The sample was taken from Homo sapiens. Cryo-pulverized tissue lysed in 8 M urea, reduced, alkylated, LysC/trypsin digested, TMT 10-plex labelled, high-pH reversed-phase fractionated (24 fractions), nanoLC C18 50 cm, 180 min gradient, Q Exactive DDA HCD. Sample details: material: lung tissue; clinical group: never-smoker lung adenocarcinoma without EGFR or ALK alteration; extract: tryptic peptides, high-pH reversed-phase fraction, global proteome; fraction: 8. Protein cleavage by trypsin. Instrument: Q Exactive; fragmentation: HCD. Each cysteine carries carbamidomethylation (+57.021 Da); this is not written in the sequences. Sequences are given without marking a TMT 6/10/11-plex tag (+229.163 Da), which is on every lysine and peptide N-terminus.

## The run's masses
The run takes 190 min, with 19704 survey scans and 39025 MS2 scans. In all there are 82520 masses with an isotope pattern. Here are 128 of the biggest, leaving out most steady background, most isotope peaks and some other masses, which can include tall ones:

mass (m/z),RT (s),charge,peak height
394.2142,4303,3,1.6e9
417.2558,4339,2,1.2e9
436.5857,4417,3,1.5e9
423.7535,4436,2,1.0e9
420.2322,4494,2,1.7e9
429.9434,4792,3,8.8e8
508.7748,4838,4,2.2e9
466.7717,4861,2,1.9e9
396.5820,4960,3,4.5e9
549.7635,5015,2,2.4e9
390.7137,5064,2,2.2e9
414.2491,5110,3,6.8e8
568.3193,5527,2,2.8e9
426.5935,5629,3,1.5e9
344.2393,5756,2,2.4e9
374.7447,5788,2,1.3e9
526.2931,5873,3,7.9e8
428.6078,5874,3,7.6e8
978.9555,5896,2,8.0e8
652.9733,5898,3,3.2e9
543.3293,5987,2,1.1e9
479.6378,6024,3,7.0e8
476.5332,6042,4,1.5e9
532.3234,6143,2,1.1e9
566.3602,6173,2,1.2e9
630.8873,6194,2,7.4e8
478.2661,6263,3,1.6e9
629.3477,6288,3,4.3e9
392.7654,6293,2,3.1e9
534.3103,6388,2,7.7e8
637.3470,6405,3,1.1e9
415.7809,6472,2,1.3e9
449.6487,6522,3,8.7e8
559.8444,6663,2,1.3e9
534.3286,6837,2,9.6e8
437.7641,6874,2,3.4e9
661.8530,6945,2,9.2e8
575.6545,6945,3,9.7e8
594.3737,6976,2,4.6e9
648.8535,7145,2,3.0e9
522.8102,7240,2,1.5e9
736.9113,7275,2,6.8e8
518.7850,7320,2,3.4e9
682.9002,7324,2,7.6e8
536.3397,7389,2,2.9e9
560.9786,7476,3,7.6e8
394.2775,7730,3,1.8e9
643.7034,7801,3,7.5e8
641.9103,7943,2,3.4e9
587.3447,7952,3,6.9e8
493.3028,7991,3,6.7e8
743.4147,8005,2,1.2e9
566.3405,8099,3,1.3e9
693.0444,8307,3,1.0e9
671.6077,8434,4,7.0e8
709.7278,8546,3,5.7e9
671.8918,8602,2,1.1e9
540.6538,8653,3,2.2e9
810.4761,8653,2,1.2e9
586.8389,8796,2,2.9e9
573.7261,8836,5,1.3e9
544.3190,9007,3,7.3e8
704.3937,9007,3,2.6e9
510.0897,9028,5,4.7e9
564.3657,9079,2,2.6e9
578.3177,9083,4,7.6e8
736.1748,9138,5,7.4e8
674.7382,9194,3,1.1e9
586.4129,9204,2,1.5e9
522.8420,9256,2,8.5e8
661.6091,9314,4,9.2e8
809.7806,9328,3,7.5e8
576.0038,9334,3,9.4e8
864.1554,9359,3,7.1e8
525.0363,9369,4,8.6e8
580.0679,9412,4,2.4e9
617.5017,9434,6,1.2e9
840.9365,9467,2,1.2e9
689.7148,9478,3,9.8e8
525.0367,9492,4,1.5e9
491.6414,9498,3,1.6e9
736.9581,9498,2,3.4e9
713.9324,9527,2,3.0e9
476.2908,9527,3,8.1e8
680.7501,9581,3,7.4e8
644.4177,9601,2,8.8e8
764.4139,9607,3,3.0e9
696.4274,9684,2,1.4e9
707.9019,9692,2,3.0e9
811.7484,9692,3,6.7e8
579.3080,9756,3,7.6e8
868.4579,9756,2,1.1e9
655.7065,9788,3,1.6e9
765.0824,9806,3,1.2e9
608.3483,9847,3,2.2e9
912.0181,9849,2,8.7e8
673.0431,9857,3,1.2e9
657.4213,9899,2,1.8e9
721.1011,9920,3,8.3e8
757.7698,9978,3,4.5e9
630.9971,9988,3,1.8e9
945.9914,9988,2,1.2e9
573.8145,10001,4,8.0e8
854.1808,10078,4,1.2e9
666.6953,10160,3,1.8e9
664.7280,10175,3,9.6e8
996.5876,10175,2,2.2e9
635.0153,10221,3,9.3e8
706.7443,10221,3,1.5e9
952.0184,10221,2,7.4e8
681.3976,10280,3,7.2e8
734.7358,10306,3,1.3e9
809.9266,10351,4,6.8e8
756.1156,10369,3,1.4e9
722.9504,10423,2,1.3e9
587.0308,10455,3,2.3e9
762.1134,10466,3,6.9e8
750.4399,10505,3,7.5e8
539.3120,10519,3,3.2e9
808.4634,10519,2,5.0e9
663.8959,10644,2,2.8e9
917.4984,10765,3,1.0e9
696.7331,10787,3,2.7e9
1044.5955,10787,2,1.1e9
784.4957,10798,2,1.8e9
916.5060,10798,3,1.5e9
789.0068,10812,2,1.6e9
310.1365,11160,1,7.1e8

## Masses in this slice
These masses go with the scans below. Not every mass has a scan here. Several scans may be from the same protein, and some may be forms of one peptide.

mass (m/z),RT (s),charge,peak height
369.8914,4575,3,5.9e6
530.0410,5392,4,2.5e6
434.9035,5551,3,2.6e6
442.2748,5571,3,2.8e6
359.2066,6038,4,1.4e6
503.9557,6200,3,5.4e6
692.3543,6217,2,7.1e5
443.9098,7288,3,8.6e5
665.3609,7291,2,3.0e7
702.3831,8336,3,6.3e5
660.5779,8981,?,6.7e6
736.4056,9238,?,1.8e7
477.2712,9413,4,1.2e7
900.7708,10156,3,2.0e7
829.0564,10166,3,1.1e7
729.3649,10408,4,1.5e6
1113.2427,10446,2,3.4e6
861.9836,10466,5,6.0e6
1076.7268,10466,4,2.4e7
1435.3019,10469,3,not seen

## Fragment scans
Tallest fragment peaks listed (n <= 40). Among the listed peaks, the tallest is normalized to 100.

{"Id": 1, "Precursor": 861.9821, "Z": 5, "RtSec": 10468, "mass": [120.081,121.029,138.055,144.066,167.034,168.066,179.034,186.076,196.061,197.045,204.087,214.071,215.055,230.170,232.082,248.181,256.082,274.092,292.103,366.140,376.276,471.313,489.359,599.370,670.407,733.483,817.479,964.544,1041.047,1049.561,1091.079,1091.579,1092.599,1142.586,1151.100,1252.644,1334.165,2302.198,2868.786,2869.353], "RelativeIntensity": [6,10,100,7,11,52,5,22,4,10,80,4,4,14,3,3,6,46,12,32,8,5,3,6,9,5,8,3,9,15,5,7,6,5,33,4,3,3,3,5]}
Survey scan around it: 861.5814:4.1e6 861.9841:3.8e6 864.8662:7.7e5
Peaks accounted for:
120.08 → imm F
138.06 → HexNAc fragment oxonium
144.07 → HexNAc fragment oxonium
168.07 → HexNAc-2H2O oxonium
186.08 → HexNAc-H2O oxonium
204.09 → HexNAc oxonium
230.17 → tag ion
274.09 → NeuAc-H2O oxonium
292.10 → NeuAc oxonium
366.14 → HexHexNAc oxonium
376.28 → y1
471.31 → b3
599.37 → b4
670.41 → b5
817.48 → b6
964.54 → b7
1049.56 → Y0 2+
1092.60 → b8
1151.10 → Y1 2+
1252.64 → Y2 2+
Likeliest peptide: AGLQAFFQVQECNK carrying about 2206 Da of N-glycan of unsettled composition, taking the precursor as the M+2 isotope peak
Reliability: fairly high, 90%
Runners-up: -

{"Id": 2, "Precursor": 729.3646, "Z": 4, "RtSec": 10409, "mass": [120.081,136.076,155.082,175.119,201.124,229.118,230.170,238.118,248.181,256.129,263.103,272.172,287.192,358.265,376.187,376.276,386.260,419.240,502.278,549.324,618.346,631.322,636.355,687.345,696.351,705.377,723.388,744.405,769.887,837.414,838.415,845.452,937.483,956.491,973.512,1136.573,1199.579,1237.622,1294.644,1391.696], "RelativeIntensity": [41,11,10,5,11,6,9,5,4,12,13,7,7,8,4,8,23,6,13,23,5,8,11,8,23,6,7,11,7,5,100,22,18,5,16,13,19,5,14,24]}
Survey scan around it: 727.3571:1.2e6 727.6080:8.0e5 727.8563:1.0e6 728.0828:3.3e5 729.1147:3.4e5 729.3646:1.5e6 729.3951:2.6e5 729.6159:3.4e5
Peaks accounted for:
120.08 → imm F
136.08 → imm Y
155.08 → int. PG
175.12 → y1
201.12 → int. DI-CO
229.12 → int. DI
230.17 → tag ion
238.12 → int. PGT-H2O
256.13 → int. PGT
263.10 → int. FD
272.17 → y2
287.19 → b1
358.27 → a2
376.19 → int. FDI
386.26 → b2
419.24 → y3
502.28 → y4-CH4SO
549.32 → b3
618.35 → b4-H2O
631.32 → y5-CH4SO
636.36 → b4
705.38 → b5-H2O
723.39 → b5
744.41 → y6-CH4SO
838.42 → b6
845.45 → y7-CH4SO
937.48 → b7
973.51 → y8-CH4SO
1136.57 → y9-CH4SO
1199.58 → b9
1237.62 → y10-CH4SO
1294.64 → b10-H2O
1391.70 → y12-CH4SO
Likeliest peptide: GVYSSDVFDIFPGTYQTLEM(+15.99)FPR
Reliability: fairly high, 90%
Runners-up: -

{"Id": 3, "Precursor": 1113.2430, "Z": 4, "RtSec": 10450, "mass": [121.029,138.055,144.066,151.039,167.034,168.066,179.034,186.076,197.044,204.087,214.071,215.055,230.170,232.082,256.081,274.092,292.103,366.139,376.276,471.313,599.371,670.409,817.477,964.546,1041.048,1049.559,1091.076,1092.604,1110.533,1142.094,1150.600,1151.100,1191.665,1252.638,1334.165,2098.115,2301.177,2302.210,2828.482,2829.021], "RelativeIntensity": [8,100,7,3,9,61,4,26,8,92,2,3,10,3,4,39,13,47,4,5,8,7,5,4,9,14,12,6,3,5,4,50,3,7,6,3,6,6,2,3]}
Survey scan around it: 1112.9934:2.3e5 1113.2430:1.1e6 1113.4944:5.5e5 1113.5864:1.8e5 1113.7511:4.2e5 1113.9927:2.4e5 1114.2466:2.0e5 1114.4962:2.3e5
Peaks accounted for:
138.06 → HexNAc fragment oxonium
144.07 → HexNAc fragment oxonium
168.07 → HexNAc-2H2O oxonium
186.08 → HexNAc-H2O oxonium
204.09 → HexNAc oxonium
230.17 → tag ion
274.09 → NeuAc-H2O oxonium
292.10 → NeuAc oxonium
366.14 → HexHexNAc oxonium
376.28 → y1
471.31 → b3
599.37 → b4
670.41 → b5
817.48 → b6
964.55 → b7
1049.56 → Y0 2+
1092.60 → b8
1151.10 → Y1 2+
1191.67 → b9
1252.64 → Y2 2+
2098.12 → Y0
2301.18 → Y1
Likeliest peptide: AGLQAFFQVQECN(+2350.83)K selected as M+1
Reliability: fairly high, 90%
Runners-up: -

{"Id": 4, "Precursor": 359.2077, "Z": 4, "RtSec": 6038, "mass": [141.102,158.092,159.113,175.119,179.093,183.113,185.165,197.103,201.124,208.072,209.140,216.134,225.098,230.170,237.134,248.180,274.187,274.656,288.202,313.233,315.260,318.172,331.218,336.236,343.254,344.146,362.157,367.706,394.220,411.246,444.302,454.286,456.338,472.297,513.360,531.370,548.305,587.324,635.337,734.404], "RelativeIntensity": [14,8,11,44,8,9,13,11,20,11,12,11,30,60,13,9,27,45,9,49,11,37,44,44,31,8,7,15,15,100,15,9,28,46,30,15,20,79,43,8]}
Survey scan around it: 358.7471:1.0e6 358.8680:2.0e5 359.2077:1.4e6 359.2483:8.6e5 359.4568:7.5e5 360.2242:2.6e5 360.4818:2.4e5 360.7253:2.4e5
Peaks accounted for:
158.09 → y1-NH3
175.12 → y1
197.10 → int. SH-CO
209.14 → int. HV-CO
225.10 → int. SH
230.17 → tag ion
237.13 → int. HV
274.19 → y2
274.66 → y4 2+
318.17 → y5 2+
331.22 → a1
344.15 → int. SHH-H2O
362.16 → int. SHH
367.71 → y6 2+
394.22 → y3-NH3
411.25 → y3
444.30 → a2
454.29 → b2-H2O
472.30 → b2
548.31 → y4
587.32 → b3
635.34 → y5
734.40 → y6
Likeliest peptide: ELDLVSHHVR
Reliability: high, 99%
Runners-up: -

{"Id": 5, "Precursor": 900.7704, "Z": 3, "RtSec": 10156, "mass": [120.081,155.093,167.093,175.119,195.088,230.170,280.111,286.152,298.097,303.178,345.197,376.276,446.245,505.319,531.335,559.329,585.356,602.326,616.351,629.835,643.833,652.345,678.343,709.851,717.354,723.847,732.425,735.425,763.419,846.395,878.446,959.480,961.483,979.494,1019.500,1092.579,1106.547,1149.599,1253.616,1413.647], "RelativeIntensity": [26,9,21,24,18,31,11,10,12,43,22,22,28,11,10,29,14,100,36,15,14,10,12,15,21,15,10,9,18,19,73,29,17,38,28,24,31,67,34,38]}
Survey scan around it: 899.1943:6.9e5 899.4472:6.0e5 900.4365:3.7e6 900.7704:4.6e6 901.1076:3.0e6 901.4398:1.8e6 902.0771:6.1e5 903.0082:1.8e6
Peaks accounted for:
120.08 → imm F
167.09 → int. GH-CO
175.12 → y1
195.09 → int. GH
230.17 → tag ion
286.15 → y2-NH3
298.10 → int. HC
303.18 → y2
345.20 → b1
446.25 → b2
531.34 → a3
559.33 → b3
602.33 → y5
616.35 → b4
643.83 → b10 2+
717.35 → y6
723.85 → b11 2+
735.43 → a5
763.42 → b5
846.40 → y7
878.45 → b6
959.48 → y8
961.48 → b7-H2O
979.49 → b7
1092.58 → b8
1106.55 → y9
1149.60 → b9
1253.62 → y10
1413.65 → y11
Likeliest peptide: DTIGFDTLGHCFFLEDGIEQR selected as M+1
Reliability: fairly high, 90%
Runners-up: -

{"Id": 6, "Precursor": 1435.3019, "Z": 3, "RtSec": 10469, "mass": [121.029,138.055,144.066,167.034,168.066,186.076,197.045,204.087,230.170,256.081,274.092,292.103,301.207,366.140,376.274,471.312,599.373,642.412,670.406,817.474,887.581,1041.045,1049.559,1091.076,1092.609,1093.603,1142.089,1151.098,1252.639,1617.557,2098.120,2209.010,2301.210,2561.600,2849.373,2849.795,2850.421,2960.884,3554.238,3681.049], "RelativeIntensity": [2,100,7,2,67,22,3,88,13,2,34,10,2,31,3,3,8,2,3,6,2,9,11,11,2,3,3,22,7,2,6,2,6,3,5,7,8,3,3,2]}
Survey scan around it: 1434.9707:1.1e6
Peaks accounted for:
138.06 → HexNAc fragment oxonium
144.07 → HexNAc fragment oxonium
168.07 → HexNAc-2H2O oxonium
186.08 → HexNAc-H2O oxonium
204.09 → HexNAc oxonium
230.17 → tag ion
274.09 → NeuAc-H2O oxonium
292.10 → NeuAc oxonium
301.21 → b1
366.14 → HexHexNAc oxonium
376.27 → y1
471.31 → b3
599.37 → b4
642.41 → a5
670.41 → b5
817.47 → b6
1049.56 → Y0 2+
1092.61 → b8
1151.10 → Y1 2+
1252.64 → Y2 2+
2098.12 → Y0
2301.21 → Y1
Likeliest peptide: AGLQAFFQVQECN(+2204.77)K selected as M+1
Reliability: fairly high, 90%
Runners-up: -

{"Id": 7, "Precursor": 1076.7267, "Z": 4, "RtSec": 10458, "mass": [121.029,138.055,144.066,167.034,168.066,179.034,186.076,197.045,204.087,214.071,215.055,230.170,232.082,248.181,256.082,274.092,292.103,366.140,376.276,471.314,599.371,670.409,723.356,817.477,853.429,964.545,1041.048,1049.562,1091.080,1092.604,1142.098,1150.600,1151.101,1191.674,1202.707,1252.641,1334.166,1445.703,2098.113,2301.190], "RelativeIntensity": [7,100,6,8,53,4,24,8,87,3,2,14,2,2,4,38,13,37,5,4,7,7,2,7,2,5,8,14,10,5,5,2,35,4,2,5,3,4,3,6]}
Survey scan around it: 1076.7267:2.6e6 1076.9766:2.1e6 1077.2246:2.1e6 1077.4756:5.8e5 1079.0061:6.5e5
Peaks accounted for:
138.06 → HexNAc fragment oxonium
144.07 → HexNAc fragment oxonium
168.07 → HexNAc-2H2O oxonium
186.08 → HexNAc-H2O oxonium
204.09 → HexNAc oxonium
230.17 → tag ion
274.09 → NeuAc-H2O oxonium
292.10 → NeuAc oxonium
366.14 → HexHexNAc oxonium
376.28 → y1
471.31 → b3
599.37 → b4
670.41 → b5
817.48 → b6
964.55 → b7
1049.56 → Y0 2+
1092.60 → b8
1151.10 → Y1 2+
1191.67 → b9
1252.64 → Y2 2+
2098.11 → Y0
2301.19 → Y1
Likeliest peptide: AGLQAFFQVQECN(+2204.77)K selected as M+1
Reliability: fairly high, 90%
Runners-up: -

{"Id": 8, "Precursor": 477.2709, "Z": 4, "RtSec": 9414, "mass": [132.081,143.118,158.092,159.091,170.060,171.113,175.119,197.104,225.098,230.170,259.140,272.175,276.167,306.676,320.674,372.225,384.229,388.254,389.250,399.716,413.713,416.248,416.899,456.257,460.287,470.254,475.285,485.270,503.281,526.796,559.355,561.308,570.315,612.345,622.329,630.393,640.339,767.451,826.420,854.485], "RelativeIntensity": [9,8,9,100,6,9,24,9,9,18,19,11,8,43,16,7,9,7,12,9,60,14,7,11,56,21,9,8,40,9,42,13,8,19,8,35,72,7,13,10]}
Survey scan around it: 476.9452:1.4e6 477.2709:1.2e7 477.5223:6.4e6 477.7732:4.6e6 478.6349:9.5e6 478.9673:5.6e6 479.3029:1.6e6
Peaks accounted for:
143.12 → int. AV-CO
158.09 → y1-NH3
159.09 → imm W
171.11 → int. AV
175.12 → y1
197.10 → int. SH-CO
225.10 → int. SH
230.17 → tag ion
259.14 → y2-NH3
276.17 → y2
320.67 → b3 2+
372.23 → y3-NH3
384.23 → y7 2+
388.25 → a1
389.25 → y3
413.71 → b4 2+
416.25 → b1
460.29 → y4
470.25 → b5 2+
475.29 → a2
485.27 → b2-H2O
503.28 → b2
526.80 → b6 2+
559.36 → y5
561.31 → b7-H2O 2+
570.32 → b7 2+
612.35 → a3
622.33 → b3-H2O
630.39 → y6
640.34 → b3
767.45 → y7
826.42 → b4
854.49 → y8
Likeliest peptide: WSHWILSHAVALTR
Reliability: high, 99%
Runners-up: -

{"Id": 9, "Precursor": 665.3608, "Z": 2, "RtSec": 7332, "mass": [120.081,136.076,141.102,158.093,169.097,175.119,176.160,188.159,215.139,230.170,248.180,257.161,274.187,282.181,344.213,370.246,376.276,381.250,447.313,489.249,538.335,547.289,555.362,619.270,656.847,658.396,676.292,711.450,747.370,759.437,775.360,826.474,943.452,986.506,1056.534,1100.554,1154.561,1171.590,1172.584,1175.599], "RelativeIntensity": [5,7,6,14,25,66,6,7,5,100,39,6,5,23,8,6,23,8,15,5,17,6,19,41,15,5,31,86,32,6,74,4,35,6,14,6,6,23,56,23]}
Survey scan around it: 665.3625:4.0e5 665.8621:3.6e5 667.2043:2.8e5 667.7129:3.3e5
Peaks accounted for:
141.10 → int. PA-CO
158.09 → y1-NH3
169.10 → int. PA
175.12 → y1
230.17 → tag ion
257.16 → y2-NH3
274.19 → y2
282.18 → int. PAL
344.21 → b1
370.25 → y3-NH3
381.25 → int. VPAL
538.34 → y5-NH3
555.36 → y5
619.27 → b3
656.85 → precursor-NH3 2+
676.29 → b4
711.45 → y7
747.37 → a5
775.36 → b5
826.47 → y8
943.45 → b7
986.51 → y9
1056.53 → b8
Likeliest peptide: NCDGVPALVR
Reliability: high, 99%
Runners-up: -

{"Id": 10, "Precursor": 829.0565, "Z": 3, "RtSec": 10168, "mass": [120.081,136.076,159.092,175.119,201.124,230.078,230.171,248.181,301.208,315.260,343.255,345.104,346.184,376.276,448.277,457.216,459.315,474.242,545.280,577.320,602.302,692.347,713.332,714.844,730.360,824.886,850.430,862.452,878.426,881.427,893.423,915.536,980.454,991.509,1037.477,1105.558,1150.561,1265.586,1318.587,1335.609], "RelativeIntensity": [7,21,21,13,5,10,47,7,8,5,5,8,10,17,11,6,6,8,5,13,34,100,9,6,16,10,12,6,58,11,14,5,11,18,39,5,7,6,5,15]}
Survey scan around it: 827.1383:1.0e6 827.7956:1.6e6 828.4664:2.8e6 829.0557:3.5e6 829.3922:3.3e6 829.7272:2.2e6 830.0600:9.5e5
Peaks accounted for:
120.08 → imm F
136.08 → imm Y
159.09 → imm W
175.12 → y1
230.08 → int. ND
230.17 → tag ion
301.21 → b1
345.10 → int. NDD
346.18 → y3
448.28 → b2
457.22 → y4-NH3
474.24 → y4
545.28 → y5
577.32 → b3
602.30 → y6
692.35 → b4
713.33 → y7-NH3
730.36 → y7
850.43 → a5
878.43 → b5
893.42 → y8
980.45 → y9
991.51 → b6
1037.48 → y10
1105.56 → b7
1150.56 → y11
1265.59 → y12
1318.59 → b9-NH3
1335.61 → b9
Likeliest peptide: AFEDWLNDDLGSYQGAQGNR
Reliability: high, 99%
Runners-up: -

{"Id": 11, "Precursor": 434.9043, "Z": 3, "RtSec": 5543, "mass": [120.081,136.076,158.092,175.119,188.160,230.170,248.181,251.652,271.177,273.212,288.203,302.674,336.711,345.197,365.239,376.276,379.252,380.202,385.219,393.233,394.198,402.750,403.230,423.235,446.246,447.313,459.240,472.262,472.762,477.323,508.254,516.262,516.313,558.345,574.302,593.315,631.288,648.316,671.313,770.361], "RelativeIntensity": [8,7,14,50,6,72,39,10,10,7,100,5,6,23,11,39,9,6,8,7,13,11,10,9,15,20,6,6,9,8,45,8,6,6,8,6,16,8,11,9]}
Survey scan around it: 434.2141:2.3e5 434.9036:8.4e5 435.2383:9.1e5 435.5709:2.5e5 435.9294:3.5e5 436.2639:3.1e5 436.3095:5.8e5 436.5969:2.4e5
Peaks accounted for:
158.09 → y1-NH3
175.12 → y1
230.17 → tag ion
271.18 → y2-NH3
288.20 → y2
336.71 → y5 2+
345.20 → b1
385.22 → y3-H2O
394.20 → b5 2+
403.23 → y3
459.24 → b2
508.25 → b7 2+
516.26 → b3
516.31 → y4
631.29 → b4
770.36 → b5-NH3
Likeliest peptide: DNGDRIDLR
Reliability: high, 99%
Runners-up: -

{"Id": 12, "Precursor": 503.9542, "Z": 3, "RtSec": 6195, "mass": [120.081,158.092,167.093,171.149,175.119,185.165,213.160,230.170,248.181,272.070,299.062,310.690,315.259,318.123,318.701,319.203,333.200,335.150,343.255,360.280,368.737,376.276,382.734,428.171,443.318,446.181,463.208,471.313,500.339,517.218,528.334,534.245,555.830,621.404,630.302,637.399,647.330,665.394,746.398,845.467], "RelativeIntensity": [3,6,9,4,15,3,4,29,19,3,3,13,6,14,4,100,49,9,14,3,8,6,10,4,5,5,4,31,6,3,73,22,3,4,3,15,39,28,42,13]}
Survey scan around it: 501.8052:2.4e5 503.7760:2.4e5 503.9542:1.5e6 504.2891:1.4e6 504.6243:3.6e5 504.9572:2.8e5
Peaks accounted for:
158.09 → y1-NH3
175.12 → y1
185.17 → int. VL-CO
213.16 → int. VL
230.17 → tag ion
315.26 → a1
318.12 → y2-NH3
333.20 → b4 2+
335.15 → y2
343.26 → b1
382.73 → b5 2+
443.32 → a2
446.18 → y3-NH3
463.21 → y3
471.31 → b2
500.34 → a3
517.22 → y4-NH3
528.33 → b3
534.25 → y4
630.30 → y5-NH3
637.40 → a4
647.33 → y5
665.39 → b4
746.40 → y6
845.47 → y7
Likeliest peptide: LQGHVVLAQCR
Reliability: high, 99%
Runners-up: -

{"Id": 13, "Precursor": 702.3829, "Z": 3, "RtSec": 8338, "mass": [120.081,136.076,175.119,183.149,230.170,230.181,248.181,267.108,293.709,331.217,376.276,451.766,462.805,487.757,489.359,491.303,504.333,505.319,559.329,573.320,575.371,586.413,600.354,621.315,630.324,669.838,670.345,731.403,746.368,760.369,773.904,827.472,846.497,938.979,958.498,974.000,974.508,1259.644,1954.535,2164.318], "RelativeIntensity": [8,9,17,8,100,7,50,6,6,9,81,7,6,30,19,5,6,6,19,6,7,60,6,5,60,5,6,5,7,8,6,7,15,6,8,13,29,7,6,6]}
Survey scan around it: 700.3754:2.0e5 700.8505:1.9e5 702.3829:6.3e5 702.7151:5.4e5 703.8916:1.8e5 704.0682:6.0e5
Peaks accounted for:
230.17 → tag ion
293.71 → y3 2+
331.22 → b1
376.28 → y1
487.76 → b7 2+
489.36 → y2
559.33 → b3
586.41 → y3
621.32 → b10-H2O 2+
630.32 → b10 2+
760.37 → b12 2+
773.90 → y12 2+
846.50 → y5
974.51 → b7
1259.64 → b10
Likeliest peptide: TLDRSGDLGDMEPLK
Reliability: high, 99%
Runners-up: -

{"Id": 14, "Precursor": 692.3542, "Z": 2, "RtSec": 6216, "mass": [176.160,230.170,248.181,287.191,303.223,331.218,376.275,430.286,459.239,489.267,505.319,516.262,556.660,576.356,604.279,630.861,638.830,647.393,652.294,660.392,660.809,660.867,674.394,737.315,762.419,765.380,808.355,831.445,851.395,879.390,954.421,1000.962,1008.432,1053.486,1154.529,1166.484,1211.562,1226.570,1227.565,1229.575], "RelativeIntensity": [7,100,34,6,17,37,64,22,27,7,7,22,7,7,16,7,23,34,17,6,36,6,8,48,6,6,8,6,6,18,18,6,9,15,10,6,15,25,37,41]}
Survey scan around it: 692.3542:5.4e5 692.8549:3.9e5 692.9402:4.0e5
Peaks accounted for:
230.17 → tag ion
376.28 → y1
505.32 → y2
576.36 → y3
647.39 → y4
737.32 → b4
808.36 → b5
851.40 → a6
879.39 → b6
1008.43 → b7
Likeliest peptide: CEAM(+15.99)AAEK
Reliability: high, 98%
Runners-up: -

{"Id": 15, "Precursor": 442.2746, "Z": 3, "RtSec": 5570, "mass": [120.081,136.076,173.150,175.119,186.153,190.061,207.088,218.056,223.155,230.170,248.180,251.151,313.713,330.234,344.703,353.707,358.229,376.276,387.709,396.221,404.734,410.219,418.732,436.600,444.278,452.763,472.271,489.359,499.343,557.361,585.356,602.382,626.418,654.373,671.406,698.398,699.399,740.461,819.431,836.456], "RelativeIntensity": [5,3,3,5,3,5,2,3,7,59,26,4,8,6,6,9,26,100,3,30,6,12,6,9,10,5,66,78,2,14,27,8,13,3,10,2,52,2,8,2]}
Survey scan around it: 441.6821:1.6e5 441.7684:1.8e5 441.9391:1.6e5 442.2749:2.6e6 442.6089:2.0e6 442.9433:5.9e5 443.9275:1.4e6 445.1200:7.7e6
Peaks accounted for:
223.16 → int. HL-CO
230.17 → tag ion
251.15 → int. HL
313.71 → y3 2+
330.23 → a1
358.23 → b1
376.28 → y1
410.22 → b5-NH3 2+
418.73 → b5 2+
436.60 → precursor-NH3 3+
444.28 → a2
472.27 → b2
489.36 → y2
557.36 → a3
585.36 → b3
626.42 → y3
671.41 → a4
699.40 → b4
740.46 → y4
819.43 → b5-NH3
836.46 → b5
Likeliest peptide: QNLNHLK
Reliability: high, 99%
Runners-up: -

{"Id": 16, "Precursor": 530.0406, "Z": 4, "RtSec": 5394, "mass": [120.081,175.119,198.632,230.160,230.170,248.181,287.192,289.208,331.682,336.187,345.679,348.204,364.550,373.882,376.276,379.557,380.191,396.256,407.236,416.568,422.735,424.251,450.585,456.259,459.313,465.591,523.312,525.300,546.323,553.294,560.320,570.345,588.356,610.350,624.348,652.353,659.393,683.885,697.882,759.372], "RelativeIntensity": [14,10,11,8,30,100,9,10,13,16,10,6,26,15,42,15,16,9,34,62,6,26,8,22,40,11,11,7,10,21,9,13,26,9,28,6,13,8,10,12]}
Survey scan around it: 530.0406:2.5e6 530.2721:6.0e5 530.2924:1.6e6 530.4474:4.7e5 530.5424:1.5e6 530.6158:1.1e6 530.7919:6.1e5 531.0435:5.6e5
Peaks accounted for: none made
Likeliest peptide: none found

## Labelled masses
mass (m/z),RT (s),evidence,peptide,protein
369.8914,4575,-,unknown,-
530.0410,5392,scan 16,unknown,-
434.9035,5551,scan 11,DNGDRIDLR,POLR2A
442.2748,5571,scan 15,QNLNHLK,CP
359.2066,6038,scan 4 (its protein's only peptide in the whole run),ELDLVSHHVR,NUCB2 (rests on one peptide)
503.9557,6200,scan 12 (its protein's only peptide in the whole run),LQGHVVLAQCR,SCLY (rests on one peptide)
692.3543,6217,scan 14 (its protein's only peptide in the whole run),CEAM(+15.99)AAEK,USE1 (rests on one peptide)
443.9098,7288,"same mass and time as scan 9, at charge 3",NCDGVPALVR,CTNND1
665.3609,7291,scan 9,NCDGVPALVR,CTNND1
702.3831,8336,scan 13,TLDRSGDLGDMEPLK,CTNND1
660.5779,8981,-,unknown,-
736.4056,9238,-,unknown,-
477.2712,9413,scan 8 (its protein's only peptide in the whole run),WSHWILSHAVALTR,ASL (rests on one peptide)
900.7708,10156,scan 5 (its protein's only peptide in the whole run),DTIGFDTLGHCFFLEDGIEQR selected as M+1,CEMIP2 (rests on one peptide)
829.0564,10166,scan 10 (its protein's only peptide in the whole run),AFEDWLNDDLGSYQGAQGNR,ARFGAP1 (rests on one peptide)
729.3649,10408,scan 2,GVYSSDVFDIFPGTYQTLEM(+15.99)FPR,CP
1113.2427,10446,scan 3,AGLQAFFQVQECN(+2350.83)K selected as M+1,CP
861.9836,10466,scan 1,"AGLQAFFQVQECNK, glycosylated (about 2206 Da of glycan, composition uncertain), taking the precursor as the M+2 isotope peak",CP
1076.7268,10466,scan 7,AGLQAFFQVQECN(+2204.77)K selected as M+1,CP
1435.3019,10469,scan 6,AGLQAFFQVQECN(+2204.77)K selected as M+1,CP

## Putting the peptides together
- Scans 1, 2, 3, 6, 7 and 15: 3 peptides of Ceruloplasmin (CP, P00450). These scans cover residues 339-359 and 1009-1031 of its 1065 residues.
- Scans 9 and 13: 2 peptides of Catenin delta-1 (CTNND1, O60716). These scans cover residues 449-458 and 916-930 of its 968 residues.